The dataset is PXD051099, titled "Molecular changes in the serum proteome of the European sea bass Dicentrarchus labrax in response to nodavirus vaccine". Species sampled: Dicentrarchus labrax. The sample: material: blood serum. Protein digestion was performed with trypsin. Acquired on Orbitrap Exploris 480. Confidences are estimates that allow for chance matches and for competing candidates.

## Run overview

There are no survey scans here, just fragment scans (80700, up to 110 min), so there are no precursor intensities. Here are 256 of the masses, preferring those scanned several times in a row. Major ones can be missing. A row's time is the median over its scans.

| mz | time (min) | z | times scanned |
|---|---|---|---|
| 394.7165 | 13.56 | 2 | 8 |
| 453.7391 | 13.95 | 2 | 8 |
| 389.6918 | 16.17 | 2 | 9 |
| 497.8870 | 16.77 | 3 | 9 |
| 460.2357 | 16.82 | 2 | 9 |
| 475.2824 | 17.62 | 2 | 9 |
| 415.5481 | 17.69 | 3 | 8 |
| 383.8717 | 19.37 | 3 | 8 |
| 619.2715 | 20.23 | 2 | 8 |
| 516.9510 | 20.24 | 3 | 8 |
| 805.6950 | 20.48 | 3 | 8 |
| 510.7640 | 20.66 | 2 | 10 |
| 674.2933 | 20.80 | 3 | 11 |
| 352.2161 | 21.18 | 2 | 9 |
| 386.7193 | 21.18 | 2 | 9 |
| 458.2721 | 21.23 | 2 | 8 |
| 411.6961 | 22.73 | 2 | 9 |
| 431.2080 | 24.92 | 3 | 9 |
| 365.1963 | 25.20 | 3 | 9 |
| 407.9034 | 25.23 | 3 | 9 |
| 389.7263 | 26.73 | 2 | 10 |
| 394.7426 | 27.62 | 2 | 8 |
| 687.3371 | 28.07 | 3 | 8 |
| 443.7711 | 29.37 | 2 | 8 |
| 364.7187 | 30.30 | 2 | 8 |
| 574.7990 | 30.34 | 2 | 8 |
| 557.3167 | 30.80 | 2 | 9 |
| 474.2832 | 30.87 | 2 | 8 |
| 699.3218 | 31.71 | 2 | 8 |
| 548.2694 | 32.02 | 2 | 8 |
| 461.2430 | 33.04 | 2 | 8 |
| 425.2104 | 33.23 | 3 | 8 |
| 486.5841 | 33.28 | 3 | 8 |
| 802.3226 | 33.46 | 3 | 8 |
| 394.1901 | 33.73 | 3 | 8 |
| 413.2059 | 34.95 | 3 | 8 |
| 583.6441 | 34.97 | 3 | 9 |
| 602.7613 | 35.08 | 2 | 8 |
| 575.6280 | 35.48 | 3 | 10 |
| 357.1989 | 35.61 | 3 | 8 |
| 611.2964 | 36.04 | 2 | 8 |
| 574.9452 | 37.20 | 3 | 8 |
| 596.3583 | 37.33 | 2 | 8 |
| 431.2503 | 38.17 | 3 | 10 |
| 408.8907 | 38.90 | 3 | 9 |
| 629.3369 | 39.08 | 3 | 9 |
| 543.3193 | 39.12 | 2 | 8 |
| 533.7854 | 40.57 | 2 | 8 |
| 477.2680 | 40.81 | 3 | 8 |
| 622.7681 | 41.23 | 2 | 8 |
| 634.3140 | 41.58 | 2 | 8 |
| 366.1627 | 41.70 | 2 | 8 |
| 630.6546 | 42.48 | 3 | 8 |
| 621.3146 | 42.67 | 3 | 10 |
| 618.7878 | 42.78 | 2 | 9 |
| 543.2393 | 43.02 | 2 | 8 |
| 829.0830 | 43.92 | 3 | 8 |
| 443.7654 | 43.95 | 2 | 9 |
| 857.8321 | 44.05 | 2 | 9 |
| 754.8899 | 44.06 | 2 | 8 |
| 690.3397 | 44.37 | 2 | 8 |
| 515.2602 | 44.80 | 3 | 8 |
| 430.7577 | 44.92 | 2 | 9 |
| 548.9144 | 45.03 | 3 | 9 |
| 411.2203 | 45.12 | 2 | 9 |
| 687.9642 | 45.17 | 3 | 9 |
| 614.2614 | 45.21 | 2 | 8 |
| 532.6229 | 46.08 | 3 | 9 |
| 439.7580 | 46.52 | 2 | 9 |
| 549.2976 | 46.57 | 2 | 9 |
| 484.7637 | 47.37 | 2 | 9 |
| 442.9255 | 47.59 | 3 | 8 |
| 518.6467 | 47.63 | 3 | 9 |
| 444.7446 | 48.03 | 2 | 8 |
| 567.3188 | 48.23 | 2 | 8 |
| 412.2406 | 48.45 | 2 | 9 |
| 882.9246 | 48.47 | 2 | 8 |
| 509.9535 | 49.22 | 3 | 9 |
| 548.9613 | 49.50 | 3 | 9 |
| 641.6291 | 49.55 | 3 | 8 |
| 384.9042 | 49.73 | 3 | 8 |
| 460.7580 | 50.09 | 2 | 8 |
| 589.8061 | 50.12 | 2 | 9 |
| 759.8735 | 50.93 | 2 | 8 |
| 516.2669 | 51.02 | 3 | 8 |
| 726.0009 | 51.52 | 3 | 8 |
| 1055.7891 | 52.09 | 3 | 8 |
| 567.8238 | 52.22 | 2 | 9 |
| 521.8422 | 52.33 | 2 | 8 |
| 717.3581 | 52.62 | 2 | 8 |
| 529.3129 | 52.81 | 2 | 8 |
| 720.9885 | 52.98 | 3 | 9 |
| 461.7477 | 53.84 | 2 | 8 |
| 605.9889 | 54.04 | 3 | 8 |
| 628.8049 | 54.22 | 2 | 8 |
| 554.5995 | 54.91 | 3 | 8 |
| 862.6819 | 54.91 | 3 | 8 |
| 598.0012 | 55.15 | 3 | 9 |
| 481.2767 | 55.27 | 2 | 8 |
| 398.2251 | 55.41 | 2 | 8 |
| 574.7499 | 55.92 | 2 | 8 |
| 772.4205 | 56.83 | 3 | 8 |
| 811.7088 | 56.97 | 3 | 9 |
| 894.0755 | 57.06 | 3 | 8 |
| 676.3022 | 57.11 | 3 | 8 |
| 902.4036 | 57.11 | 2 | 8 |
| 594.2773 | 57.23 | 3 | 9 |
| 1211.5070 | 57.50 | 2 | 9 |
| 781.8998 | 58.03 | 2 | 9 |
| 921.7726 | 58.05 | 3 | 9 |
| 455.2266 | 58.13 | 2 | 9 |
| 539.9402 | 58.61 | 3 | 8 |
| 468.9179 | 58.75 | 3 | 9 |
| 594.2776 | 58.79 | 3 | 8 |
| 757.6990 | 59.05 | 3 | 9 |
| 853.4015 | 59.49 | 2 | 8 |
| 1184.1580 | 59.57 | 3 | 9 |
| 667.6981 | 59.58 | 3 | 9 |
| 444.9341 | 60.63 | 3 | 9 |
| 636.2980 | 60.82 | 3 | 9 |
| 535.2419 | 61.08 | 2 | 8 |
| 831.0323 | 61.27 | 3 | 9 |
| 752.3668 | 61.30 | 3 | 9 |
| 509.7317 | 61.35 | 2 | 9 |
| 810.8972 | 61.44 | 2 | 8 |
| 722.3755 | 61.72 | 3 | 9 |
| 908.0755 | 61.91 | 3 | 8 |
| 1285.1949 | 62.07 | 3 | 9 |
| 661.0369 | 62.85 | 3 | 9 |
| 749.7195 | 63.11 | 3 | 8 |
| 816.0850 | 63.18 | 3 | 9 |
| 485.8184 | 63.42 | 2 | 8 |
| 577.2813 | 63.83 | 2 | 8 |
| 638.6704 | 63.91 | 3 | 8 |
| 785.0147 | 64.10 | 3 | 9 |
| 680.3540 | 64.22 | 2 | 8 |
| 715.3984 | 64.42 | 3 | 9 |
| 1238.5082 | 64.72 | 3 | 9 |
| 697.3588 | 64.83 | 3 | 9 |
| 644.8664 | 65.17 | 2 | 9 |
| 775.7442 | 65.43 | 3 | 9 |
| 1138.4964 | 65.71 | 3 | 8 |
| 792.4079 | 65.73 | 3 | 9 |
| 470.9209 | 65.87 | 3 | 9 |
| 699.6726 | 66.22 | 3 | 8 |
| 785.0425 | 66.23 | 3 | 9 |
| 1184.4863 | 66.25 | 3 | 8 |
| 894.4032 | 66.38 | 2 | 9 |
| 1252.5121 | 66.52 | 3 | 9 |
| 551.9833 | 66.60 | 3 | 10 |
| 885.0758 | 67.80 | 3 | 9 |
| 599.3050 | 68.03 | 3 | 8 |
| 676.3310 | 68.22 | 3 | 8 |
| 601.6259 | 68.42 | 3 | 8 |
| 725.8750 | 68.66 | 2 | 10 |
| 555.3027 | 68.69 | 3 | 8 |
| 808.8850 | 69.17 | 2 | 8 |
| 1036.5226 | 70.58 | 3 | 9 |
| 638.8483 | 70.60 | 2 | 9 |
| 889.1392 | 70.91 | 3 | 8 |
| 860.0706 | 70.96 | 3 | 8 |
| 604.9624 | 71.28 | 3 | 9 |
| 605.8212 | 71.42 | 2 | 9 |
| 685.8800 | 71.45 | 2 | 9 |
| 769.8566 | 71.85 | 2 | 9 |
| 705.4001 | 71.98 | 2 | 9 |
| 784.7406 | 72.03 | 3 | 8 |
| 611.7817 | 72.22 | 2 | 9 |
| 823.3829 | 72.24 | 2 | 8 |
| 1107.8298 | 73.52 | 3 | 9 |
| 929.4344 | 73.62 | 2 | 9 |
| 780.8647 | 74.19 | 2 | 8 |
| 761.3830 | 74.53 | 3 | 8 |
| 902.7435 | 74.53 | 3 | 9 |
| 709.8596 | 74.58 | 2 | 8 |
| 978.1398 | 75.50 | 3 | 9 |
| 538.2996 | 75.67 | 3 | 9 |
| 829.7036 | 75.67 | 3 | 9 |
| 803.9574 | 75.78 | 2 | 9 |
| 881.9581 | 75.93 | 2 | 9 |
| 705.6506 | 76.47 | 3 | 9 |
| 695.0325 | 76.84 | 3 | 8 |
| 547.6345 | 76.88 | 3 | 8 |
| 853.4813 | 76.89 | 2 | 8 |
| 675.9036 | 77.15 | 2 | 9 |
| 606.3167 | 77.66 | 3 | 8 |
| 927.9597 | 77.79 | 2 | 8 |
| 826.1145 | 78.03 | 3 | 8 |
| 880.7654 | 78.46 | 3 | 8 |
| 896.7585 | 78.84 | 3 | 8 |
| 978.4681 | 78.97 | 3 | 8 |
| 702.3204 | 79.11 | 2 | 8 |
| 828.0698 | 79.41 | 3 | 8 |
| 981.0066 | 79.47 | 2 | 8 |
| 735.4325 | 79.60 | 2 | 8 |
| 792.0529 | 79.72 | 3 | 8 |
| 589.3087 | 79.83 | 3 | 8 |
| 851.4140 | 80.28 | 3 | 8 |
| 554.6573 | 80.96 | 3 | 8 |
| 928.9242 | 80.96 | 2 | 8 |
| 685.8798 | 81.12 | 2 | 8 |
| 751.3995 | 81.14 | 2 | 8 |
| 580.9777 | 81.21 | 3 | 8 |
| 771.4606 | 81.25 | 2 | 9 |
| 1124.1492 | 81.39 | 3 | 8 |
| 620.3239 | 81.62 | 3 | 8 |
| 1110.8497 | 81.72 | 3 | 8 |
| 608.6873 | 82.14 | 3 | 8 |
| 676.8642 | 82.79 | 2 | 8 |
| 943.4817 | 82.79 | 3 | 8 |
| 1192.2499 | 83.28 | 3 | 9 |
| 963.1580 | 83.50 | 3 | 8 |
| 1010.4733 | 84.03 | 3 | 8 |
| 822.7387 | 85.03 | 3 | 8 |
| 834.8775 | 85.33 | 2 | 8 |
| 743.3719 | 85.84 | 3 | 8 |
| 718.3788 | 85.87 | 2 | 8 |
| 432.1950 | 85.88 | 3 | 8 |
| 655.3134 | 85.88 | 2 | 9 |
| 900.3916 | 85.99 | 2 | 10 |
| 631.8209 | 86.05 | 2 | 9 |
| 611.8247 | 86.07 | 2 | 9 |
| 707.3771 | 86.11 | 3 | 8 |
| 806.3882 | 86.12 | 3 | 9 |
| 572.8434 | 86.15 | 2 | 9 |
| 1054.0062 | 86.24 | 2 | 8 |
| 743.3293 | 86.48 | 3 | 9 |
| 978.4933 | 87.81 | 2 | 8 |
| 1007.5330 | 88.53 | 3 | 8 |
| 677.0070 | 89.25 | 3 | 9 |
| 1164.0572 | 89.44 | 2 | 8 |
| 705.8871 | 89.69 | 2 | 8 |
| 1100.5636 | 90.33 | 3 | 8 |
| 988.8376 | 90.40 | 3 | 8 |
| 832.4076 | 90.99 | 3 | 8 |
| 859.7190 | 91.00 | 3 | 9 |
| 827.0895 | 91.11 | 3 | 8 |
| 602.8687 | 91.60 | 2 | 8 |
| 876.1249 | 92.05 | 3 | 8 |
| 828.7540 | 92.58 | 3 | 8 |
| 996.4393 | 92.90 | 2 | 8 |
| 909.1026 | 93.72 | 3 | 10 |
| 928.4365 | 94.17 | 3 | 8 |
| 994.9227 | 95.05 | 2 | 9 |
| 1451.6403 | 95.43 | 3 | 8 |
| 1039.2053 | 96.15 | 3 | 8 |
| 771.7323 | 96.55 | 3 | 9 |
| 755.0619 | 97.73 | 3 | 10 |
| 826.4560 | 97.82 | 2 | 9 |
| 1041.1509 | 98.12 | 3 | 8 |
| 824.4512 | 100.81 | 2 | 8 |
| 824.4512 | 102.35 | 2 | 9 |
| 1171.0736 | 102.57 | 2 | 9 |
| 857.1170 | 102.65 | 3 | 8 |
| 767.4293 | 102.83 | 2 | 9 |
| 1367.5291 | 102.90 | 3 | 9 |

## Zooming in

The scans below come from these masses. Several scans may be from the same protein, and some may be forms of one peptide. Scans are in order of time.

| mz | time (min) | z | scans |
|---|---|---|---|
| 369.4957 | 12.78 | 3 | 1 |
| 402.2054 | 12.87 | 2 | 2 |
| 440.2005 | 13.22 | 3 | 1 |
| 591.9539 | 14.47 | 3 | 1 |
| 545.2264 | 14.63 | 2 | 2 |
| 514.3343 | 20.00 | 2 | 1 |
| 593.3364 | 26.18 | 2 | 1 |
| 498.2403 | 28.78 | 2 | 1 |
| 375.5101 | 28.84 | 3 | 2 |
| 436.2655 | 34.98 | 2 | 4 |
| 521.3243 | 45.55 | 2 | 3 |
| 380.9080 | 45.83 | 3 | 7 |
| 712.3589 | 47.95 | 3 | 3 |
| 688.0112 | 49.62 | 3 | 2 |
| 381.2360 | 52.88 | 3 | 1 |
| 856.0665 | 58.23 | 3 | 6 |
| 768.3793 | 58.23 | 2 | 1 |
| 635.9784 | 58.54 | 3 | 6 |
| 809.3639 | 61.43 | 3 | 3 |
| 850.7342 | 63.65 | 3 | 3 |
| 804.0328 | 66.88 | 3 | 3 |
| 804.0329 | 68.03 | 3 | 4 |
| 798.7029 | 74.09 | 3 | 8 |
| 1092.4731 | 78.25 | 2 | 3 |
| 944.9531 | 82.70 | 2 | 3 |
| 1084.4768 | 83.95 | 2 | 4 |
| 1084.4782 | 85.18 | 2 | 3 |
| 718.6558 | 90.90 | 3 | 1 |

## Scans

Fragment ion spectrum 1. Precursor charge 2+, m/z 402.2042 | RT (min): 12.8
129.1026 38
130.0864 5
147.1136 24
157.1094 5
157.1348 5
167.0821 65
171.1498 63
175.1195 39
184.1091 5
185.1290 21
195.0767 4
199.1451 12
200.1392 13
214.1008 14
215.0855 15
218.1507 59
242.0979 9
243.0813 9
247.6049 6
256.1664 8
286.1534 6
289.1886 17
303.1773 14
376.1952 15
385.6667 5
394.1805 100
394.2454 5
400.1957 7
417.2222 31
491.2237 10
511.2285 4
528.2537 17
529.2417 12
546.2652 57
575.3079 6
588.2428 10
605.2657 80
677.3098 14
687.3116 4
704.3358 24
Peptide: VVNDNSR (confidence 99%)
From: Fibrinogen beta chain (fgb, A0A8C4DSN1)
Peak annotations:
* 175.1195 = y1
* 376.1952 = y3
* 491.2237 = y4
* 605.2657 = y5
* 704.3358 = y6
* 199.1451 = b2
* 157.1094 = y1-H2O
* 588.2428 = y5-NH3
* 687.3116 = y6-NH3
* 171.1498 = a2

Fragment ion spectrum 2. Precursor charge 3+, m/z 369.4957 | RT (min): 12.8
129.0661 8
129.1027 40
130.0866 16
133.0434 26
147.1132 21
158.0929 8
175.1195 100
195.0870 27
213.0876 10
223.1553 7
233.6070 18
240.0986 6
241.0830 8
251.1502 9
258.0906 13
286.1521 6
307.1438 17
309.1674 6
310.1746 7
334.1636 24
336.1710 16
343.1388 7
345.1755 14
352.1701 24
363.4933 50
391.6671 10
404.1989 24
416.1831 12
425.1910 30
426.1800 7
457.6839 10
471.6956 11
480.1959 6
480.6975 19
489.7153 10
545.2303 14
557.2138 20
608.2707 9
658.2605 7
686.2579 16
Peptide: QEC[Carbamidomethyl]REPC[Carbamidomethyl]K (confidence 99%)
From: Fibrinogen beta chain (fgb, A0A8C4DSN1)
Peak annotations:
* 147.1132 = y1
* 307.1438 = y2
* 404.1989 = y3
* 345.1755 = y5^2
* 425.1910 = y6^2
* 489.7153 = y7^2
* 129.1027 = y1-H2O
* 130.0866 = y1-NH3
* 336.1710 = y5-H2O^2
* 416.1831 = y6-H2O^2
* 240.0986 = b2-H2O
* 241.0830 = b2-NH3
* 557.2138 = b4-NH3
* 686.2579 = b5-NH3
* 343.1388 = b5-H2O^2
* 391.6671 = b6-H2O^2
* 363.4933 = prec-H2O^3
* 258.0906 = internal-PC[Carbamidomethyl]
* 286.1521 = internal-RE
* 133.0434 = C(cam) immonium

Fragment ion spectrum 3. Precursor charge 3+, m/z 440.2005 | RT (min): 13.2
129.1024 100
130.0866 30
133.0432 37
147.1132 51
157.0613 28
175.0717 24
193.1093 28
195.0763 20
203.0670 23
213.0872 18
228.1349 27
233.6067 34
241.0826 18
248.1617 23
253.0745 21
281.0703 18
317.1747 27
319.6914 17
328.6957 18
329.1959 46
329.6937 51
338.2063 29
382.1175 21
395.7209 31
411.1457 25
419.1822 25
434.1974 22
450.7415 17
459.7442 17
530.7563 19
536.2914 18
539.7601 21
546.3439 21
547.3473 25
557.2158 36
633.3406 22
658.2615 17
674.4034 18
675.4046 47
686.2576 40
Peptide: [Gln->pyro-Glu]-QEC[Carbamidomethyl]REPC[Carbamidomethyl]KTK (confidence 99%)
From: Fibrinogen beta chain (fgb, A0A8C4DSN1)
Peak annotations:
* 147.1132 = y1
* 248.1617 = y2
* 536.2914 = y4
* 633.3406 = y5
* 317.1747 = y5^2
* 459.7442 = y7^2
* 539.7601 = y8^2
* 241.0826 = b2
* 557.2158 = b4
* 686.2576 = b5
* 129.1024 = y1-H2O
* 130.0866 = y1-NH3
* 450.7415 = y7-H2O^2
* 530.7563 = y8-H2O^2
* 213.0872 = a2
* 658.2615 = a5
* 434.1974 = prec-H2O^3
* 133.0432 = C(cam) immonium

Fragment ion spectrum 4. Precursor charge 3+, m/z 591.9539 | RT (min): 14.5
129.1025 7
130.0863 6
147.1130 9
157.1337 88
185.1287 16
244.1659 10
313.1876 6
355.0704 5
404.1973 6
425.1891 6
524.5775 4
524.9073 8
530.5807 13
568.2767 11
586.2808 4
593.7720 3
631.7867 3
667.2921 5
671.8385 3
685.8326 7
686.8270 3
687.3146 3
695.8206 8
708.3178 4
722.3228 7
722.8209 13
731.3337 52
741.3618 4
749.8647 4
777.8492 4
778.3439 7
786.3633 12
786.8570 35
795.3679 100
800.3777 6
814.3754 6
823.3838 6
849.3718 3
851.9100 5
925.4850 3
Compared with scan 2, this peptide measures about 667.37 Da heavier. Recurring here: scan 2's y1, y3 and y6^2.
Peptide: AIQAQRQEC[Carbamidomethyl]REPC[Carbamidomethyl]K (confidence 99%)
From: Fibrinogen beta chain (fgb, A0A8C4DSN1)
Peak annotations:
* 147.1130 = y1
* 404.1973 = y3
* 849.3718 = y6
* 425.1891 = y6^2
* 631.7867 = y9^2
* 695.8206 = y10^2
* 731.3337 = y11^2
* 795.3679 = y12^2
* 530.5807 = y12^3
* 851.9100 = y13^2
* 568.2767 = y13^3
* 185.1287 = b2
* 313.1876 = b3
* 925.4850 = b8
* 685.8326 = b11^2
* 814.3754 = b13^2
* 129.1025 = y1-H2O
* 130.0863 = y1-NH3
* 722.8209 = y11-NH3^2
* 786.3633 = y12-H2O^2
* 786.8570 = y12-NH3^2
* 157.1337 = a2
* 586.2808 = prec-NH3^3

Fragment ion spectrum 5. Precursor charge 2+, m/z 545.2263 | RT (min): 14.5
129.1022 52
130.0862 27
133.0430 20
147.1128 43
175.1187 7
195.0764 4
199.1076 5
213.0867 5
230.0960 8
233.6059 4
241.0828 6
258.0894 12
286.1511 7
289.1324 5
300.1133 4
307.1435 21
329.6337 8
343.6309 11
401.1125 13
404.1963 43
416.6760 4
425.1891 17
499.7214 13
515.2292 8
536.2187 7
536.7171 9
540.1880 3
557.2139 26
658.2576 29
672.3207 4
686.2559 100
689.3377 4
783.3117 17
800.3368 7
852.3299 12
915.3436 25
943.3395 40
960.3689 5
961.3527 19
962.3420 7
Against scan 2, the neutral mass is about 17.03 Da lighter. Shared peaks include scan 2's y1, y2, y3 and y6^2.
Peptide: [Gln->pyro-Glu]-QEC[Carbamidomethyl]REPC[Carbamidomethyl]K (confidence 99%)
From: Fibrinogen beta chain (fgb, A0A8C4DSN1)
Peak annotations:
* 147.1128 = y1
* 307.1435 = y2
* 404.1963 = y3
* 689.3377 = y5
* 425.1891 = y6^2
* 241.0828 = b2
* 401.1125 = b3
* 557.2139 = b4
* 686.2559 = b5
* 343.6309 = b5^2
* 783.3117 = b6
* 943.3395 = b7
* 129.1022 = y1-H2O
* 130.0862 = y1-NH3
* 289.1324 = y2-H2O
* 515.2292 = y4-H2O
* 416.6760 = y6-NH3^2
* 540.1880 = b4-NH3
* 213.0867 = a2
* 658.2576 = a5
* 915.3436 = a7
* 536.2187 = prec-H2O^2
* 536.7171 = prec-NH3^2
* 230.0960 = internal-PC[Carbamidomethyl]-CO
* 258.0894 = internal-PC[Carbamidomethyl]
* 286.1511 = internal-RE
* 133.0430 = C(cam) immonium

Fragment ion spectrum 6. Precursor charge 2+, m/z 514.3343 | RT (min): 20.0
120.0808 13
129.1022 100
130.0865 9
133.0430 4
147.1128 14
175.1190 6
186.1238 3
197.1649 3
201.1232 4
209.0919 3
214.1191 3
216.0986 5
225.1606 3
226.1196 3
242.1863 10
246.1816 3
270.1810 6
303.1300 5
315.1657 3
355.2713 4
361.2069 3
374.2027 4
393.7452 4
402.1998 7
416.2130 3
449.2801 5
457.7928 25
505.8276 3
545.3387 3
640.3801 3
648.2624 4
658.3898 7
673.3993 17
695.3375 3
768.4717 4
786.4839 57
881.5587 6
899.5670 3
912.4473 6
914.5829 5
Peptide: LKIQRLEK (confidence 85%); none of these (confidence 15%)
From: Fibrinogen beta chain (fgb, A0A8C4DSN1)
Peak annotations:
* 147.1128 = y1
* 545.3387 = y4
* 673.3993 = y5
* 786.4839 = y6
* 393.7452 = y6^2
* 914.5829 = y7
* 457.7928 = y7^2
* 242.1863 = b2
* 355.2713 = b3
* 881.5587 = b7
* 129.1022 = y1-H2O
* 130.0865 = y1-NH3
* 768.4717 = y6-H2O
* 449.2801 = y7-NH3^2
* 225.1606 = b2-NH3

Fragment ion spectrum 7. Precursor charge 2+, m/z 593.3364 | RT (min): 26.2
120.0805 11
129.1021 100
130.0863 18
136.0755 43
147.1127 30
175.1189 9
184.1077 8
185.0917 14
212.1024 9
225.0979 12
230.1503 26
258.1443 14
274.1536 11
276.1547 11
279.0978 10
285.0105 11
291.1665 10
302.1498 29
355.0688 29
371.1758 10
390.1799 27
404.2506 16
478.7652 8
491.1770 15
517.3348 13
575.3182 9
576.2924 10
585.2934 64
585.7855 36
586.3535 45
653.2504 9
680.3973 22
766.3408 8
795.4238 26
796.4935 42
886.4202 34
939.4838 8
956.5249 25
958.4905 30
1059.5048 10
Peptide: TKC[Carbamidomethyl]PIPVVSGK (confidence 99%)
From: Fibrinogen beta chain (fgb, A0A8C4DSN1)
Peak annotations:
* 147.1127 = y1
* 291.1665 = y3
* 586.3535 = y6
* 796.4935 = y8
* 956.5249 = y9
* 478.7652 = y9^2
* 230.1503 = b2
* 390.1799 = b3
* 129.1021 = y1-H2O
* 130.0863 = y1-NH3
* 371.1758 = internal-C[Carbamidomethyl]PI

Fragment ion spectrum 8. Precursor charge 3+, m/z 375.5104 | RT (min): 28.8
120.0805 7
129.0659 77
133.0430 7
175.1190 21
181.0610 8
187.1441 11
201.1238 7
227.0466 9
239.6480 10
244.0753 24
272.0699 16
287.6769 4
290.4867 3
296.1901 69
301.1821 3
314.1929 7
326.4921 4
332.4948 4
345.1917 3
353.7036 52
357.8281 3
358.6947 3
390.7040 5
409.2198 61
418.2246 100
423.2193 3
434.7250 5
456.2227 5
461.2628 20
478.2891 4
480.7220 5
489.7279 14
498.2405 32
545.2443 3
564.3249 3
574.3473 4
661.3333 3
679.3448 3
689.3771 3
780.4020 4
Peptide: EC[Carbamidomethyl]EDIFRR (confidence 99%)
From: Fibrinogen beta chain (fgb, A0A8C4DSN1)
Peak annotations:
* 175.1190 = y1
* 478.2891 = y3
* 239.6480 = y3^2
* 296.1901 = y4^2
* 353.7036 = y5^2
* 418.2246 = y6^2
* 498.2405 = y7^2
* 332.4948 = y7^3
* 314.1929 = y2-NH3
* 461.2628 = y3-NH3
* 574.3473 = y4-NH3
* 287.6769 = y4-NH3^2
* 689.3771 = y5-NH3
* 345.1917 = y5-NH3^2
* 409.2198 = y6-H2O^2
* 489.7279 = y7-NH3^2
* 272.0699 = b2-H2O
* 120.0805 = F immonium
* 133.0430 = C(cam) immonium

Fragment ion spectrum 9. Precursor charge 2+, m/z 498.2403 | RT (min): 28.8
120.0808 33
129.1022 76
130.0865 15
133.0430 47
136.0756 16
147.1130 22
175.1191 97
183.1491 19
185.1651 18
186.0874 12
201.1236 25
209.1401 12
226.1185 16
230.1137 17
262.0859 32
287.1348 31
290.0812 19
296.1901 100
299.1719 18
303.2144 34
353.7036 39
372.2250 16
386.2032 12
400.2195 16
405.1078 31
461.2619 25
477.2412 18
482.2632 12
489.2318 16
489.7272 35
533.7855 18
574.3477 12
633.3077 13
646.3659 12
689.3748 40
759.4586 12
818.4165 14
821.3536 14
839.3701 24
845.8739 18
Against scan 8, the neutral mass is about 129.04 Da lighter. Recurring here: scan 8's y1, y4^2 and y5^2.
Peptide: C[Carbamidomethyl]EDIFRR (confidence 75%); none of these (confidence 25%)
From: Fibrinogen beta chain (fgb, A0A8C4DSN1), if the peptide is right
Peak annotations:
* 175.1191 = y1
* 296.1901 = y4^2
* 353.7036 = y5^2
* 290.0812 = b2
* 405.1078 = b3
* 821.3536 = b6
* 461.2619 = y3-NH3
* 574.3477 = y4-NH3
* 689.3748 = y5-NH3
* 818.4165 = y6-NH3
* 133.0430 = a1
* 262.0859 = a2
* 489.2318 = prec-H2O^2
* 489.7272 = prec-NH3^2
* 120.0808 = F immonium

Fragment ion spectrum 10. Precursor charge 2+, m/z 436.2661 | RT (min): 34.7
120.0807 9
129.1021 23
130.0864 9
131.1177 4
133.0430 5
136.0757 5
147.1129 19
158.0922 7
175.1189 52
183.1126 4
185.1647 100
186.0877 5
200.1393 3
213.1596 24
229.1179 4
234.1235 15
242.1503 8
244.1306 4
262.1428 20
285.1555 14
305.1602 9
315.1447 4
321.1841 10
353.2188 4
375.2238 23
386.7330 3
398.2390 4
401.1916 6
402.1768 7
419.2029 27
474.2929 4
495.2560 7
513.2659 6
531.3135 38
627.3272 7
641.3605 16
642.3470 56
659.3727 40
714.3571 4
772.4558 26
Peptide: VLQGVLDK (confidence 99%)
From: Fibrinogen beta chain (fgb, A0A8C4DSN1)
Peak annotations:
* 147.1129 = y1
* 262.1428 = y2
* 375.2238 = y3
* 474.2929 = y4
* 531.3135 = y5
* 659.3727 = y6
* 772.4558 = y7
* 386.7330 = y7^2
* 213.1596 = b2
* 398.2390 = b4
* 129.1021 = y1-H2O
* 130.0864 = y1-NH3
* 244.1306 = y2-H2O
* 641.3605 = y6-H2O
* 642.3470 = y6-NH3
* 321.1841 = y6-H2O^2
* 185.1647 = a2
* 158.0922 = internal-QG-CO
* 186.0877 = internal-QG
* 229.1179 = internal-LD
* 242.1503 = internal-LQ
* 285.1555 = internal-QGV

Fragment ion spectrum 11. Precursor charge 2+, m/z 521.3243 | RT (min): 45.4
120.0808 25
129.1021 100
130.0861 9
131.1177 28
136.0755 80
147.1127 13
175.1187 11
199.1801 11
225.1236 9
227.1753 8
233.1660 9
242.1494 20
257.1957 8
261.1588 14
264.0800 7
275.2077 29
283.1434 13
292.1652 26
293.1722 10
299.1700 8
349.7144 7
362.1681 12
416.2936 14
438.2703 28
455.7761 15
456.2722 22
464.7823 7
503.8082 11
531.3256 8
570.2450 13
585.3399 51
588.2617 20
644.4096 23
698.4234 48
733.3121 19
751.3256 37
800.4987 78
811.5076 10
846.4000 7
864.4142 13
Peptide: LQGVLDKIR (confidence 99%)
From: Fibrinogen beta chain (fgb, A0A8C4DSN1)
Peak annotations:
* 175.1187 = y1
* 416.2936 = y3
* 531.3256 = y4
* 644.4096 = y5
* 800.4987 = y7
* 464.7823 = y8^2
* 242.1494 = b2
* 299.1700 = b3
* 455.7761 = y8-H2O^2
* 456.2722 = y8-NH3^2
* 225.1236 = b2-NH3

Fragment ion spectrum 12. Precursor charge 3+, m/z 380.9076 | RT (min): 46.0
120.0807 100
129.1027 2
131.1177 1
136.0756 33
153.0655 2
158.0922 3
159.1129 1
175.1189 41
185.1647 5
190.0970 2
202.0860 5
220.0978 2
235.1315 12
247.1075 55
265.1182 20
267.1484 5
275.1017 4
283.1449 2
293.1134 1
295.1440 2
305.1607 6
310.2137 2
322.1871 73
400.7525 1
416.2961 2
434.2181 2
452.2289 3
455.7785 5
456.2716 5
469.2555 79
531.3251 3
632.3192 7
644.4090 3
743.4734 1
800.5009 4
Against scan 11, the neutral mass is about 99.07 Da heavier. Shared peaks include that scan's y1, y3, y4, y5 and y7.
Peptide: VLQGVLDKIR (confidence 90%)
From: Fibrinogen beta chain (fgb, A0A8C4DSN1)
Peak annotations:
* 175.1189 = y1
* 416.2961 = y3
* 531.3251 = y4
* 644.4090 = y5
* 743.4734 = y6
* 800.5009 = y7
* 400.7525 = y7^2
* 158.0922 = y1-NH3
* 455.7785 = y8-H2O^2
* 456.2716 = y8-NH3^2
* 185.1647 = a2

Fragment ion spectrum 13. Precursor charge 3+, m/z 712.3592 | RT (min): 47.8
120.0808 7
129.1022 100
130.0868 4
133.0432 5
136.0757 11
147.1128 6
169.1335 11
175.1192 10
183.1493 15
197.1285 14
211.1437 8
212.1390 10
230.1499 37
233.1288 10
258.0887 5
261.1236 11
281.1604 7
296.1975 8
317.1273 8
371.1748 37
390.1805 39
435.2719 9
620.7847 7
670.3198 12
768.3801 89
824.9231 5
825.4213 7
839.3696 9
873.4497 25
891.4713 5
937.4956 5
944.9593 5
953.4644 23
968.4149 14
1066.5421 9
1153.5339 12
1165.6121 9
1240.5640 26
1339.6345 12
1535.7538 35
Compared with scan 7, the neutral mass is about 949.40 Da heavier. The peaks in common include scan 7's b2 and b3. Shifted by that mass, divided by the ion's charge: scan 7's y3 to 1240.5640 (y10 here), y6 to 1535.7538 (y13 here), y9^2 to 953.4644 (y16^2 here).
Peptide: TKC[Carbamidomethyl]PIPVVSGKEC[Carbamidomethyl]EDIFR (confidence 99%)
From: Fibrinogen beta chain (fgb, A0A8C4DSN1)
Peak annotations:
* 175.1192 = y1
* 435.2719 = y3
* 839.3696 = y6
* 968.4149 = y7
* 1153.5339 = y9
* 1240.5640 = y10
* 620.7847 = y10^2
* 1339.6345 = y11
* 670.3198 = y11^2
* 1535.7538 = y13
* 768.3801 = y13^2
* 824.9231 = y14^2
* 873.4497 = y15^2
* 953.4644 = y16^2
* 230.1499 = b2
* 390.1805 = b3
* 944.9593 = y16-NH3^2
* 212.1390 = b2-H2O
* 169.1335 = internal-PV-CO
* 183.1493 = internal-PI-CO
* 197.1285 = internal-PV
* 211.1437 = internal-PI
* 258.0887 = internal-C[Carbamidomethyl]P
* 296.1975 = internal-PVV
* 371.1748 = internal-C[Carbamidomethyl]PI
* 120.0808 = F immonium
* 133.0432 = C(cam) immonium
* 825.4213 = y14^2 iso1

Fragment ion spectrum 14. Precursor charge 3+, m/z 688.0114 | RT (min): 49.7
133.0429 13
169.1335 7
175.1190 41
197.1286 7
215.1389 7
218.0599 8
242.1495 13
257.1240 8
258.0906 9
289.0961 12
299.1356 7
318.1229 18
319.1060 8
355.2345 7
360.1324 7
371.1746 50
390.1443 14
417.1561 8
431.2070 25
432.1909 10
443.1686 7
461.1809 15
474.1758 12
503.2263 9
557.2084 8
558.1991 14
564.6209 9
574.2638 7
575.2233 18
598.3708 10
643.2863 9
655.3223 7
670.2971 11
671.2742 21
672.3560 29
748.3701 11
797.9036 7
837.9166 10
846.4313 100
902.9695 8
Peptide: C[Carbamidomethyl]PIPVVSGKEC[Carbamidomethyl]EDIFRR (confidence 90%)
From: Fibrinogen beta chain (fgb, A0A8C4DSN1)
Peak annotations:
* 175.1190 = y1
* 655.3223 = y10^2
* 748.3701 = y12^2
* 797.9036 = y13^2
* 846.4313 = y14^2
* 564.6209 = y14^3
* 902.9695 = y15^2
* 258.0906 = b2
* 371.1746 = b3
* 837.9166 = y14-NH3^2
* 133.0429 = a1
* 169.1335 = internal-PV-CO
* 197.1286 = internal-PV

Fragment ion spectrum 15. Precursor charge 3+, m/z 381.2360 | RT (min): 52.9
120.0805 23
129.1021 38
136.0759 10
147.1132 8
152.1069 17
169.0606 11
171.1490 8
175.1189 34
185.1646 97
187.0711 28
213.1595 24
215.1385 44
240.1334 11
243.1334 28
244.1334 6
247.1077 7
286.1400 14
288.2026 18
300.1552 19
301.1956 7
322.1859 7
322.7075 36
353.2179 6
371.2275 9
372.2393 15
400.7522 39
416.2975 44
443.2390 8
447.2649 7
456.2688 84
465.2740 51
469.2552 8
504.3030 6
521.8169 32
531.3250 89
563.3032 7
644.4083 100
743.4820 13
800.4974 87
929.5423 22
Relative to scan 12, the neutral mass is about 0.99 Da heavier. The peaks in common include that scan's y1, y3, y4, y5, y6, y7 and y7^2.
Peptide: VLQ[Deamidated]GVLDKIR (confidence 99%)
From: Fibrinogen beta chain (fgb, A0A8C4DSN1)
Peak annotations:
* 175.1189 = y1
* 288.2026 = y2
* 416.2975 = y3
* 531.3250 = y4
* 644.4083 = y5
* 322.7075 = y5^2
* 743.4820 = y6
* 372.2393 = y6^2
* 800.4974 = y7
* 400.7522 = y7^2
* 929.5423 = y8
* 465.2740 = y8^2
* 521.8169 = y9^2
* 213.1595 = b2
* 456.2688 = y8-H2O^2
* 185.1646 = a2
* 187.0711 = internal-Q[Deamidated]G
* 215.1385 = internal-LQ[Deamidated]-CO
* 243.1334 = internal-LQ[Deamidated]
* 286.1400 = internal-Q[Deamidated]GV
* 300.1552 = internal-LQ[Deamidated]G

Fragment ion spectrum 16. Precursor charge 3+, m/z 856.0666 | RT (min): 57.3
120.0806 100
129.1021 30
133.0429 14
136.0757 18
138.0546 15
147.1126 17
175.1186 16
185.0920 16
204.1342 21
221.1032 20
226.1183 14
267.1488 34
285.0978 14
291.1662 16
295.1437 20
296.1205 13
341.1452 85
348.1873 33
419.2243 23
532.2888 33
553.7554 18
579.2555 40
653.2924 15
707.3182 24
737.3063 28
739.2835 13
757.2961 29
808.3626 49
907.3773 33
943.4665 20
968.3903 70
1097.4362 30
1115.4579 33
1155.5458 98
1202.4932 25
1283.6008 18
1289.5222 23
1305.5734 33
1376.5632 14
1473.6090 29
Peptide: RGGKDSQMYM[Oxidation]IQPDTFYPPYR (confidence 45%); RGGKDSQM[Oxidation]YMIQPDTFYPPYR (confidence 40%)
From: Fibrinogen beta chain (fgb, A0A8C4DSN1)
Peak annotations for the first candidate:
* 175.1186 = y1
* 532.2888 = y4
* 943.4665 = y7
* 1155.5458 = y9
* 1283.6008 = prec^2
* 341.1452 = internal-QPD
* 120.0806 = F immonium
* 136.0757 = Y immonium

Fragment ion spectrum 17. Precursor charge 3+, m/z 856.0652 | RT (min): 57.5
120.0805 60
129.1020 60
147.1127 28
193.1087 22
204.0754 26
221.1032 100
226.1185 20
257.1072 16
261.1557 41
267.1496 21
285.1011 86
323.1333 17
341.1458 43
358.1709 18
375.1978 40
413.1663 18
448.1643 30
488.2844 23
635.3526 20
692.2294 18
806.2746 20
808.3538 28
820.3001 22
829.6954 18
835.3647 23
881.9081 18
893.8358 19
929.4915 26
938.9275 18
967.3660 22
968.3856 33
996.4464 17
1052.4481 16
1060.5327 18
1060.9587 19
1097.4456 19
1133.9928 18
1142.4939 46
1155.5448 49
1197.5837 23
Peptide: RGGKDSQMYM[Oxidation]IQPDTFYPPYR (confidence 35%); RGGKDSQM[Oxidation]YMIQPDTFYPPYR (confidence 25%); none of these (confidence 40%)
From: Fibrinogen beta chain (fgb, A0A8C4DSN1), if the peptide is right
Peak annotations for the first candidate:
* 1155.5448 = y9
* 120.0805 = F immonium
Probably mixed in: M[Oxidation]HYEDNPTDHDHMFFFLNNK (3+, m/z 856.70): y1 147.1127, y2 261.1557, b2 285.1011, y3 375.1978, b3 448.1643, y4 488.2844, y5 635.3526, b5 692.2294, b6 806.2746, y7 929.4915, y8 1060.5327, y9 1197.5837

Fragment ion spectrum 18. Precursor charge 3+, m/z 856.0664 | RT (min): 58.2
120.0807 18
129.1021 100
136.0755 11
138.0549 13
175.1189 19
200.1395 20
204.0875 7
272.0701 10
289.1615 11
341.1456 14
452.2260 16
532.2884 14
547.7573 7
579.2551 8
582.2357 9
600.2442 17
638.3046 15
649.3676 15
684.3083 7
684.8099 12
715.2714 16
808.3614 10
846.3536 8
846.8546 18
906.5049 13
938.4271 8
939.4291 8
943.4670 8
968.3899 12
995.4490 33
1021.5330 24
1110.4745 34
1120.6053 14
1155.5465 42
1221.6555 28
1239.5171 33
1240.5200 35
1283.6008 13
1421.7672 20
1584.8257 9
Peptide: RGGKDSQMYM[Oxidation]IQPDTFYPPYR (confidence 45%); RGGKDSQM[Oxidation]YMIQPDTFYPPYR (confidence 40%)
From: Fibrinogen beta chain (fgb, A0A8C4DSN1)
Peak annotations for the first candidate:
* 175.1189 = y1
* 532.2884 = y4
* 943.4670 = y7
* 1155.5465 = y9
* 1283.6008 = prec^2
* 120.0807 = F immonium
* 136.0755 = Y immonium

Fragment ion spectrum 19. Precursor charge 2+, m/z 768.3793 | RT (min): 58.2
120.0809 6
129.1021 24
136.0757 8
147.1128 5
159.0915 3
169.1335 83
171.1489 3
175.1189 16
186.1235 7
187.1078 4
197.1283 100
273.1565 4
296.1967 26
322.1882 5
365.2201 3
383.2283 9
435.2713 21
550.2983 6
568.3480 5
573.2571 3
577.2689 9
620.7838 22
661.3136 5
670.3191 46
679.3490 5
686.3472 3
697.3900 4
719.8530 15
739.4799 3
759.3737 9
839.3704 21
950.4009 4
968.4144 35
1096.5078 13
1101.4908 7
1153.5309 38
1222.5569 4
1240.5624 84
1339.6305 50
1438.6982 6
Compared with scan 13, the neutral mass is about 599.31 Da lighter. Recurring here: that scan's y3, y6, y7, y9, y10, y10^2, y11 and y11^2.
Peptide: PVVSGKEC[Carbamidomethyl]EDIFR (confidence 99%)
From: Fibrinogen beta chain (fgb, A0A8C4DSN1)
Peak annotations:
* 175.1189 = y1
* 322.1882 = y2
* 435.2713 = y3
* 550.2983 = y4
* 839.3704 = y6
* 968.4144 = y7
* 1096.5078 = y8
* 1153.5309 = y9
* 577.2689 = y9^2
* 1240.5624 = y10
* 620.7838 = y10^2
* 1339.6305 = y11
* 670.3191 = y11^2
* 1438.6982 = y12
* 719.8530 = y12^2
* 197.1283 = b2
* 296.1967 = b3
* 383.2283 = b4
* 568.3480 = b6
* 697.3900 = b7
* 1101.4908 = b10
* 950.4009 = y7-H2O
* 1222.5569 = y10-H2O
* 661.3136 = y11-H2O^2
* 365.2201 = b4-H2O
* 169.1335 = a2
* 759.3737 = prec-H2O^2
* 186.1235 = internal-GK
* 187.1078 = internal-VS
* 273.1565 = internal-SGK
* 120.0809 = F immonium

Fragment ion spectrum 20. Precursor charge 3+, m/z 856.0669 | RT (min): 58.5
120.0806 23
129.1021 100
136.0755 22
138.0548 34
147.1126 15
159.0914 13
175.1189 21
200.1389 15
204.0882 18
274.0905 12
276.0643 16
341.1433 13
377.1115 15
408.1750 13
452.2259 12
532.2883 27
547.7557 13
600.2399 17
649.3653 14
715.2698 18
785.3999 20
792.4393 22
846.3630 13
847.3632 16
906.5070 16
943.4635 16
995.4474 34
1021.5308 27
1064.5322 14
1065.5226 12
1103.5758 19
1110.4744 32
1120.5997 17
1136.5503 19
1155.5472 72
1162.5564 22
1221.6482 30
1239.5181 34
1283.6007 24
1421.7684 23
Peptide: RGGKDSQMYM[Oxidation]IQPDTFYPPYR (confidence 45%); RGGKDSQM[Oxidation]YMIQPDTFYPPYR (confidence 45%)
From: Fibrinogen beta chain (fgb, A0A8C4DSN1)
Peak annotations for the first candidate:
* 175.1189 = y1
* 532.2883 = y4
* 943.4635 = y7
* 1155.5472 = y9
* 1283.6007 = prec^2
* 341.1433 = internal-QPD
* 120.0806 = F immonium
* 136.0755 = Y immonium

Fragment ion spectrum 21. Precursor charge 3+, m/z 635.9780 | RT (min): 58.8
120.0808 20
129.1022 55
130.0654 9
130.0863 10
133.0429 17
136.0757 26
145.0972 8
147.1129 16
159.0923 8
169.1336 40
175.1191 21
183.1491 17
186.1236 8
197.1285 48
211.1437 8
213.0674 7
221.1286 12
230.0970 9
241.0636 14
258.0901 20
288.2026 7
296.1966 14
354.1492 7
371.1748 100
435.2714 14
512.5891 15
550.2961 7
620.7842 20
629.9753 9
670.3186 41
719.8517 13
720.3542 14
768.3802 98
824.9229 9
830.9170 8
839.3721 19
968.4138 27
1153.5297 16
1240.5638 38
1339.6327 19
Compared with scan 14, this peptide measures about 156.10 Da lighter. Recurring here: scan 14's b2, b3 and y1. Shifted by that mass, divided by the ion's charge: scan 14's y12^2 to 670.3186 (y11^2 here), y13^2 to 719.8517 (y12^2 here), y14^2 to 768.3802 (y13^2 here), y14^3 to 512.5891 (y13^3 here), y15^2 to 824.9229 (y14^2 here).
Peptide: C[Carbamidomethyl]PIPVVSGKEC[Carbamidomethyl]EDIFR (confidence 99%)
From: Fibrinogen beta chain (fgb, A0A8C4DSN1)
Peak annotations:
* 175.1191 = y1
* 435.2714 = y3
* 550.2961 = y4
* 839.3721 = y6
* 968.4138 = y7
* 1153.5297 = y9
* 1240.5638 = y10
* 620.7842 = y10^2
* 1339.6327 = y11
* 670.3186 = y11^2
* 719.8517 = y12^2
* 768.3802 = y13^2
* 512.5891 = y13^3
* 824.9229 = y14^2
* 258.0901 = b2
* 371.1748 = b3
* 133.0429 = a1
* 230.0970 = a2
* 629.9753 = prec-H2O^3
* 169.1336 = internal-PV-CO
* 183.1491 = internal-PI-CO
* 186.1236 = internal-GK
* 197.1285 = internal-PV
* 211.1437 = internal-PI
* 296.1966 = internal-PVV
* 120.0808 = F immonium
* 720.3542 = y12^2 iso1

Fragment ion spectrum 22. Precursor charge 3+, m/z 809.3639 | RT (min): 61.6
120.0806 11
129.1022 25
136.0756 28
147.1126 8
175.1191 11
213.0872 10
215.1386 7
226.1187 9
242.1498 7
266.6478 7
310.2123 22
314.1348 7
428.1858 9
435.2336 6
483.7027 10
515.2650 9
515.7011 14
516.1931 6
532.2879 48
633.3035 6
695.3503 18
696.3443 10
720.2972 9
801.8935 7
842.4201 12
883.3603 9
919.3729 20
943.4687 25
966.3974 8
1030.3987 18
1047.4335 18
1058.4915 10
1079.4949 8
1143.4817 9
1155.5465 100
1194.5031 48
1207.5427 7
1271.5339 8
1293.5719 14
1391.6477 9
Peptide: GGKDSQM[Oxidation]YM[Oxidation]IQPDTFYPPYR (confidence 99%)
From: Fibrinogen beta chain (fgb, A0A8C4DSN1)
Peak annotations:
* 175.1191 = y1
* 435.2336 = y3
* 532.2879 = y4
* 266.6478 = y4^2
* 695.3503 = y5
* 842.4201 = y6
* 943.4687 = y7
* 1058.4915 = y8
* 1155.5465 = y9
* 720.2972 = b7
* 883.3603 = b8
* 1030.3987 = b9
* 515.7011 = b9^2
* 1143.4817 = b10
* 1271.5339 = b11
* 515.2650 = y4-NH3
* 633.3035 = y10-H2O^2
* 226.1187 = b3-NH3
* 966.3974 = b9-CH4SO
* 1207.5427 = b11-CH4SO
* 213.0872 = internal-PD
* 242.1498 = internal-IQ
* 314.1348 = internal-PDT
* 120.0806 = F immonium
* 136.0756 = Y immonium

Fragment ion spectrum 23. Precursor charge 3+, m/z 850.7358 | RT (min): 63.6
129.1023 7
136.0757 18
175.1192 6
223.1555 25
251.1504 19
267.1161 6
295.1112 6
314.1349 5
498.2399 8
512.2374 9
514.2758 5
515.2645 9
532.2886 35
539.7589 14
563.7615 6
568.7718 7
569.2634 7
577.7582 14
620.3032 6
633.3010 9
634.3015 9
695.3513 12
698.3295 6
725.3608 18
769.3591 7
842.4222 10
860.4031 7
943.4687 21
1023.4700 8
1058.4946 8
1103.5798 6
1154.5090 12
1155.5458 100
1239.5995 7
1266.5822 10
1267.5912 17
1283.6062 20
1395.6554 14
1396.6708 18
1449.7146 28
Compared with scan 22, the neutral mass is about 124.12 Da heavier. The peaks in common include scan 22's y1, y4, y5, y6, y7, y8 and y9. Shifted by that mass, divided by the ion's charge: that scan's b9 to 1154.5090 (b10 here), b9^2 to 577.7582 (b10^2 here), b10 to 1267.5912 (b11 here), b11 to 1395.6554 (b12 here).
Peptide: RGGKDSQMYMIQPDTFYPPYR (confidence 99%)
From: Fibrinogen beta chain (fgb, A0A8C4DSN1)
Peak annotations:
* 175.1192 = y1
* 532.2886 = y4
* 695.3513 = y5
* 842.4222 = y6
* 943.4687 = y7
* 1058.4946 = y8
* 1155.5458 = y9
* 1283.6062 = y10
* 514.2758 = b5
* 860.4031 = b8
* 1023.4700 = b9
* 512.2374 = b9^2
* 1154.5090 = b10
* 577.7582 = b10^2
* 1267.5912 = b11
* 634.3015 = b11^2
* 1395.6554 = b12
* 698.3295 = b12^2
* 515.2645 = y4-NH3
* 1266.5822 = y10-NH3
* 633.3010 = y10-H2O^2
* 1239.5995 = a11
* 267.1161 = internal-MY-CO
* 295.1112 = internal-MY
* 314.1349 = internal-PDT
* 136.0757 = Y immonium
* 1396.6708 = b12 iso1

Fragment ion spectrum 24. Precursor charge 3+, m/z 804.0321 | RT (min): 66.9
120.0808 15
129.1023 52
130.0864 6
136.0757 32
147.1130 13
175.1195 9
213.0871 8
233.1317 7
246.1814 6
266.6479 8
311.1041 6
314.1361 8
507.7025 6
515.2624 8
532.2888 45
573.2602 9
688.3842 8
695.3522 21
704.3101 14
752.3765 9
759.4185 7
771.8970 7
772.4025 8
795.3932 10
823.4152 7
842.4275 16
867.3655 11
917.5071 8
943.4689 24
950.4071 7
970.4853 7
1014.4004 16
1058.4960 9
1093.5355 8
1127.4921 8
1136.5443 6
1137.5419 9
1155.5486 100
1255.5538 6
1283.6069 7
Relative to scan 22, this peptide measures about 16.00 Da lighter. The peaks in common include scan 22's y1, y4, y4^2, y5, y6, y7, y8 and y9. Moved by the same mass, divided by the ion's charge: scan 22's b7 to 704.3101, b8 to 867.3655, b9 to 1014.4004, b9^2 to 507.7025, b10 to 1127.4921.
Peptide: GGKDSQMYM[Oxidation]IQPDTFYPPYR (confidence 99%)
From: Fibrinogen beta chain (fgb, A0A8C4DSN1)
Peak annotations:
* 175.1195 = y1
* 532.2888 = y4
* 266.6479 = y4^2
* 695.3522 = y5
* 842.4275 = y6
* 943.4689 = y7
* 1058.4960 = y8
* 1155.5486 = y9
* 1283.6069 = y10
* 573.2602 = b6
* 704.3101 = b7
* 867.3655 = b8
* 1014.4004 = b9
* 507.7025 = b9^2
* 1127.4921 = b10
* 1255.5538 = b11
* 515.2624 = y4-NH3
* 1137.5419 = y9-H2O
* 950.4071 = b9-CH4SO
* 213.0871 = internal-PD
* 311.1041 = internal-YM[Oxidation]
* 314.1361 = internal-PDT
* 120.0808 = F immonium
* 136.0757 = Y immonium

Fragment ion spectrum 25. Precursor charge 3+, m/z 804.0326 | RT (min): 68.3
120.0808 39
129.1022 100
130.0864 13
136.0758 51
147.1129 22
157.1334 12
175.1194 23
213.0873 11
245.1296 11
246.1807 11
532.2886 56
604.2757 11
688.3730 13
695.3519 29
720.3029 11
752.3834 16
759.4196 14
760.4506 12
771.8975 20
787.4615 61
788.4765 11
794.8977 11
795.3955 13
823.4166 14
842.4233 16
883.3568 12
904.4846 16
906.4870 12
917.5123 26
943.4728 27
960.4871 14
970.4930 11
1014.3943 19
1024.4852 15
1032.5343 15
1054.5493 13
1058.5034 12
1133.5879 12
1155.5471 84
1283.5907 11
The same precursor as scan 24. A modification may sit on another residue here, which would move the fragments between the two sites. Shared peaks include that scan's y1, y4, y5, y6, y7, y8, y9 and y10.
Peptide: GGKDSQM[Oxidation]YMIQPDTFYPPYR (confidence 98%)
From: Fibrinogen beta chain (fgb, A0A8C4DSN1)
Peak annotations:
* 175.1194 = y1
* 532.2886 = y4
* 695.3519 = y5
* 842.4233 = y6
* 943.4728 = y7
* 1058.5034 = y8
* 1155.5471 = y9
* 1283.5907 = y10
* 720.3029 = b7
* 883.3568 = b8
* 1014.3943 = b9
* 213.0873 = internal-PD
* 120.0808 = F immonium
* 136.0758 = Y immonium

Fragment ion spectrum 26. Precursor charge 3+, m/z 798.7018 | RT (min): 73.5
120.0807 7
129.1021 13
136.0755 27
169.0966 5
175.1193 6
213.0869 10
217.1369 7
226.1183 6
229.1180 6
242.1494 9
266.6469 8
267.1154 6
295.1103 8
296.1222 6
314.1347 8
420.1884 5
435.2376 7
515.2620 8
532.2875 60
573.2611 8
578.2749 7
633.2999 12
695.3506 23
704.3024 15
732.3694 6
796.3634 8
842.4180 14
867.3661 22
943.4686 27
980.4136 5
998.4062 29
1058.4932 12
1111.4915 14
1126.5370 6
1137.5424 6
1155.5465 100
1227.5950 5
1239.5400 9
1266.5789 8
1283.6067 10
Against scan 24, the neutral mass is about 15.99 Da lighter. Recurring here: scan 24's y4, y4^2, y5, y6, y7, y8, y9 and y10. Moved by the same mass: that scan's b9 to 998.4062, b10 to 1111.4915, b11 to 1239.5400.
Peptide: GGKDSQMYMIQPDTFYPPYR (confidence 99%)
From: Fibrinogen beta chain (fgb, A0A8C4DSN1)
Peak annotations:
* 175.1193 = y1
* 435.2376 = y3
* 532.2875 = y4
* 266.6469 = y4^2
* 695.3506 = y5
* 842.4180 = y6
* 943.4686 = y7
* 1058.4932 = y8
* 1155.5465 = y9
* 578.2749 = y9^2
* 1283.6067 = y10
* 573.2611 = b6
* 704.3024 = b7
* 867.3661 = b8
* 998.4062 = b9
* 1111.4915 = b10
* 1239.5400 = b11
* 515.2620 = y4-NH3
* 1137.5424 = y9-H2O
* 1266.5789 = y10-NH3
* 633.2999 = y10-H2O^2
* 226.1183 = b3-NH3
* 213.0869 = internal-PD
* 242.1494 = internal-IQ
* 267.1154 = internal-MY-CO
* 295.1103 = internal-MY
* 296.1222 = internal-PDT-H2O
* 314.1347 = internal-PDT
* 120.0807 = F immonium
* 136.0755 = Y immonium

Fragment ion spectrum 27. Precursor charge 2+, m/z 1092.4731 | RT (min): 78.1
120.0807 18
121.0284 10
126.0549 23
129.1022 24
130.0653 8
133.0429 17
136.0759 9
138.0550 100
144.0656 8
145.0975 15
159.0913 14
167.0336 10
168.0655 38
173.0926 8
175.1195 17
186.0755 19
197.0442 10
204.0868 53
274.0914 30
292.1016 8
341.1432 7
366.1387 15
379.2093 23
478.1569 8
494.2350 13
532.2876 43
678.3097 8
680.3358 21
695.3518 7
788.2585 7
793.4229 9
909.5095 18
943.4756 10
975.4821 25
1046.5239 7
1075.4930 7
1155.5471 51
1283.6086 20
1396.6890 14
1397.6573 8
Relative to scan 24, the neutral mass is about 226.14 Da lighter. The peaks in common include scan 24's y1, y4, y5, y7, y9 and y10. Shifted by that mass: scan 24's b7 to 478.1569 (b4 here), b9 to 788.2585 (b6 here).
Peptide: DSQM[Oxidation]YM[Oxidation]IQPDTFYPPYR (confidence 99%)
From: Fibrinogen beta chain (fgb, A0A8C4DSN1)
Peak annotations:
* 175.1195 = y1
* 532.2876 = y4
* 695.3518 = y5
* 943.4756 = y7
* 1155.5471 = y9
* 1283.6086 = y10
* 1396.6890 = y11
* 478.1569 = b4
* 788.2585 = b6
* 341.1432 = internal-QPD
* 120.0807 = F immonium
* 136.0759 = Y immonium

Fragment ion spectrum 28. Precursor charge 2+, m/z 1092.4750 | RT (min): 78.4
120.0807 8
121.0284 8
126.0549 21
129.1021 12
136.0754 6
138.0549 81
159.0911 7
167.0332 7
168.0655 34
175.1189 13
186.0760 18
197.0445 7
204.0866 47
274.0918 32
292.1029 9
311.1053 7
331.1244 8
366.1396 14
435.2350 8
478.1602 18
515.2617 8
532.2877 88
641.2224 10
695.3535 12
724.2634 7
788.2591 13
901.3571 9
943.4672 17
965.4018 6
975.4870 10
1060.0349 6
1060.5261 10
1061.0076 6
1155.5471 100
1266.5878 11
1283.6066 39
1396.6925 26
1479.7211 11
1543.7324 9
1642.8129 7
Same precursor as scan 27 and at about the same time. Shared peaks include scan 27's b6, y1, y4, y5, y7, y9, y10 and y11.
Peptide: DSQM[Oxidation]YM[Oxidation]IQPDTFYPPYR (confidence 99%)
From: Fibrinogen beta chain (fgb, A0A8C4DSN1)
Peak annotations:
* 175.1189 = y1
* 435.2350 = y3
* 532.2877 = y4
* 695.3535 = y5
* 943.4672 = y7
* 1155.5471 = y9
* 1283.6066 = y10
* 1396.6925 = y11
* 1543.7324 = y12
* 331.1244 = b3
* 478.1602 = b4
* 641.2224 = b5
* 788.2591 = b6
* 515.2617 = y4-NH3
* 1266.5878 = y10-NH3
* 1479.7211 = y12-CH4SO
* 724.2634 = b6-CH4SO
* 965.4018 = b8-CH4SO
* 311.1053 = internal-M[Oxidation]Y
* 120.0807 = F immonium
* 136.0754 = Y immonium

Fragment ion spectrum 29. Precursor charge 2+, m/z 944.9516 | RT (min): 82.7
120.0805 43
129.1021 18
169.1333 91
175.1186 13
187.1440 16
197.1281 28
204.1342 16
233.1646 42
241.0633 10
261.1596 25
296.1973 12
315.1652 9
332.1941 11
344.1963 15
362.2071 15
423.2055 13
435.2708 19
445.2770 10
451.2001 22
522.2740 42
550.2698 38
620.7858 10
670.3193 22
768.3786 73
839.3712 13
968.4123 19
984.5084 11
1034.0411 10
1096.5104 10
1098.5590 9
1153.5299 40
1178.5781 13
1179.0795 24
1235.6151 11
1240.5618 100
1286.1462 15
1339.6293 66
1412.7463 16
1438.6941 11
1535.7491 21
Against scan 21, the neutral mass is about 17.02 Da lighter. Recurring here: that scan's y6, y7, y9, y10, y10^2, y11, y11^2 and y13^2. Moved by the same mass: scan 21's b2 to 241.0633.
Peptide: C[Pyro-carbamidomethyl]PIPVVSGKEC[Carbamidomethyl]EDIFR (confidence 75%); none of these (confidence 25%)
From: Fibrinogen beta chain (fgb, A0A8C4DSN1), if the peptide is right
Peak annotations:
* 175.1186 = y1
* 435.2708 = y3
* 839.3712 = y6
* 968.4123 = y7
* 1096.5104 = y8
* 1153.5299 = y9
* 1240.5618 = y10
* 620.7858 = y10^2
* 1339.6293 = y11
* 670.3193 = y11^2
* 1438.6941 = y12
* 1535.7491 = y13
* 768.3786 = y13^2
* 241.0633 = b2
* 451.2001 = b4
* 550.2698 = b5
* 423.2055 = a4
* 522.2740 = a5
* 169.1333 = internal-PV-CO
* 197.1281 = internal-PV
* 233.1646 = internal-IF-CO
* 261.1596 = internal-IF
* 296.1973 = internal-PVV
* 315.1652 = internal-GKE
* 120.0805 = F immonium

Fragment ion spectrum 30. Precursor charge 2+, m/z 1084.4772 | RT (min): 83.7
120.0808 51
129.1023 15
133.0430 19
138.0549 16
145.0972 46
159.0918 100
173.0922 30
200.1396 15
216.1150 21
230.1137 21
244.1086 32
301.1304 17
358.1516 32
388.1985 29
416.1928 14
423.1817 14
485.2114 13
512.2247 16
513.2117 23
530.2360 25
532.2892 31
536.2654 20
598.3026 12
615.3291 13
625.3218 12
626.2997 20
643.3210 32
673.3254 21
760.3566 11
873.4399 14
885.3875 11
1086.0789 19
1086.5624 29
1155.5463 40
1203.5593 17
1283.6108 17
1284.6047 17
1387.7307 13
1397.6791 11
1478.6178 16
Peptide: DSQMYM[Oxidation]IQPDTFYPPYR (confidence 40%); DSQM[Oxidation]YMIQPDTFYPPYR (confidence 20%); none of these (confidence 40%)
From: Fibrinogen beta chain (fgb, A0A8C4DSN1), if the peptide is right
Peak annotations for the first candidate:
* 532.2892 = y4
* 1155.5463 = y9
* 1283.6108 = y10
* 120.0808 = F immonium
* 1284.6047 = y10 iso1

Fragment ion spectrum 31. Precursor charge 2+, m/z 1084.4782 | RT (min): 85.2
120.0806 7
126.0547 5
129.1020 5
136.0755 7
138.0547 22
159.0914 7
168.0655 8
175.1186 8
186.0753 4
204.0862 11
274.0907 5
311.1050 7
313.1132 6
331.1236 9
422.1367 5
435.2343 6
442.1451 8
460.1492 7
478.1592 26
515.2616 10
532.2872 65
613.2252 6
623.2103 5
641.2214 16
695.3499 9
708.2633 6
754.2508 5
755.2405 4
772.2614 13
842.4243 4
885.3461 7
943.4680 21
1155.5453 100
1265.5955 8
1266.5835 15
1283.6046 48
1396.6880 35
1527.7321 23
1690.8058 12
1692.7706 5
Relative to scan 27, this peptide measures about 15.99 Da lighter. The peaks in common include that scan's b4, y1, y4, y5, y7, y9, y10 and y11. Moved by the same mass: scan 27's b6 to 772.2614.
Peptide: DSQM[Oxidation]YMIQPDTFYPPYR (confidence 99%)
From: Fibrinogen beta chain (fgb, A0A8C4DSN1)
Peak annotations:
* 175.1186 = y1
* 435.2343 = y3
* 532.2872 = y4
* 695.3499 = y5
* 842.4243 = y6
* 943.4680 = y7
* 1155.5453 = y9
* 1283.6046 = y10
* 1396.6880 = y11
* 1527.7321 = y12
* 1690.8058 = y13
* 331.1236 = b3
* 478.1592 = b4
* 641.2214 = b5
* 772.2614 = b6
* 885.3461 = b7
* 515.2616 = y4-NH3
* 1265.5955 = y10-H2O
* 1266.5835 = y10-NH3
* 313.1132 = b3-H2O
* 460.1492 = b4-H2O
* 623.2103 = b5-H2O
* 708.2633 = b6-CH4SO
* 754.2508 = b6-H2O
* 755.2405 = b6-NH3
* 613.2252 = a5
* 311.1050 = internal-M[Oxidation]Y
* 442.1451 = internal-M[Oxidation]YM
* 120.0806 = F immonium
* 136.0755 = Y immonium

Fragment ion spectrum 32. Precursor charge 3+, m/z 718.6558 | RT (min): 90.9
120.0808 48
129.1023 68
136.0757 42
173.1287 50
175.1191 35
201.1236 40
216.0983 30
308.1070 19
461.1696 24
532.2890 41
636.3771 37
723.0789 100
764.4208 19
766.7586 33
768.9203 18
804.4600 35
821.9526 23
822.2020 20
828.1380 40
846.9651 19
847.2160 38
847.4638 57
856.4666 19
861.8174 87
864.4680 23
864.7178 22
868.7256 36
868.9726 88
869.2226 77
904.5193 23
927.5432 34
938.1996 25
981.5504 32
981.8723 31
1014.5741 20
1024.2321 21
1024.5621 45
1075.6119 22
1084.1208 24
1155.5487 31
Peptide: DSQMYMIQPDTFYPPYR picked at isotope +2 (confidence 55%); none of these (confidence 45%)
From: Fibrinogen beta chain (fgb, A0A8C4DSN1), if the peptide is right
Peak annotations:
* 175.1191 = y1
* 532.2890 = y4
* 1155.5487 = y9
* 120.0808 = F immonium
* 136.0757 = Y immonium

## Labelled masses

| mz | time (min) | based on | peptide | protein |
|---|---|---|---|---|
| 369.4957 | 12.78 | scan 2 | QEC[Carbamidomethyl]REPC[Carbamidomethyl]K | fgb |
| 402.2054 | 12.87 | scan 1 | VVNDNSR | fgb |
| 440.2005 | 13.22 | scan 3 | [Gln->pyro-Glu]-QEC[Carbamidomethyl]REPC[Carbamidomethyl]KTK | fgb |
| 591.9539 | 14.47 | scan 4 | AIQAQRQEC[Carbamidomethyl]REPC[Carbamidomethyl]K | fgb |
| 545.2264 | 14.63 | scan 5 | [Gln->pyro-Glu]-QEC[Carbamidomethyl]REPC[Carbamidomethyl]K | fgb |
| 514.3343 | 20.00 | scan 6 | LKIQRLEK | fgb |
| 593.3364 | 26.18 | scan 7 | TKC[Carbamidomethyl]PIPVVSGK | fgb |
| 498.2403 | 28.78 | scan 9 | C[Carbamidomethyl]EDIFRR (uncertain) | fgb, if the peptide is right |
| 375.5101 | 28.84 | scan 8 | EC[Carbamidomethyl]EDIFRR | fgb |
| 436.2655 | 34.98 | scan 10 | VLQGVLDK | fgb |
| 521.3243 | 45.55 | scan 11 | LQGVLDKIR | fgb |
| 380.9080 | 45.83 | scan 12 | VLQGVLDKIR | fgb |
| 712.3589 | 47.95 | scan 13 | TKC[Carbamidomethyl]PIPVVSGKEC[Carbamidomethyl]EDIFR | fgb |
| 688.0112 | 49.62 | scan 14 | C[Carbamidomethyl]PIPVVSGKEC[Carbamidomethyl]EDIFRR | fgb |
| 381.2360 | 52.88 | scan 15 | VLQ[Deamidated]GVLDKIR | fgb |
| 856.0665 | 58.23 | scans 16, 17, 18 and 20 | RGGKDSQMYM[Oxidation]IQPDTFYPPYR (site uncertain) | fgb |
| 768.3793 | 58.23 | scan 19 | PVVSGKEC[Carbamidomethyl]EDIFR | fgb |
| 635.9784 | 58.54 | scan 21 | C[Carbamidomethyl]PIPVVSGKEC[Carbamidomethyl]EDIFR | fgb |
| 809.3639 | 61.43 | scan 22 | GGKDSQM[Oxidation]YM[Oxidation]IQPDTFYPPYR | fgb |
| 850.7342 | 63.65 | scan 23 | RGGKDSQMYMIQPDTFYPPYR | fgb |
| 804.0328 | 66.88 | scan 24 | GGKDSQMYM[Oxidation]IQPDTFYPPYR | fgb |
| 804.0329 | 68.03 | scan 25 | GGKDSQM[Oxidation]YMIQPDTFYPPYR | fgb |
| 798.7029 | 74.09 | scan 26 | GGKDSQMYMIQPDTFYPPYR | fgb |
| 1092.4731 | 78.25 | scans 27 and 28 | DSQM[Oxidation]YM[Oxidation]IQPDTFYPPYR | fgb |
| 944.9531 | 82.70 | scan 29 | C[Pyro-carbamidomethyl]PIPVVSGKEC[Carbamidomethyl]EDIFR (uncertain) | fgb, if the peptide is right |
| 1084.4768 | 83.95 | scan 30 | DSQMYM[Oxidation]IQPDTFYPPYR (only a guess) | fgb, if the peptide is right |
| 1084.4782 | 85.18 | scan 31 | DSQM[Oxidation]YMIQPDTFYPPYR | fgb |
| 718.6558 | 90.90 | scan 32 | DSQMYMIQPDTFYPPYR picked at isotope +2 (uncertain) | fgb, if the peptide is right |

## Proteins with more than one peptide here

- Scans 1, 2, 3, 4, 5, 6, 7, 8, 10, 11, 12, 13, 14, 15, 16, 18, 19, 20, 21, 22, 23, 24, 25, 26, 27, 28 and 31: 17 peptides of Fibrinogen beta chain (fgb, A0A8C4DSN1). These scans cover residues 164-170 and 200-270 of its 493 residues. Scans 9, 17, 29, 30 and 32 may belong here too.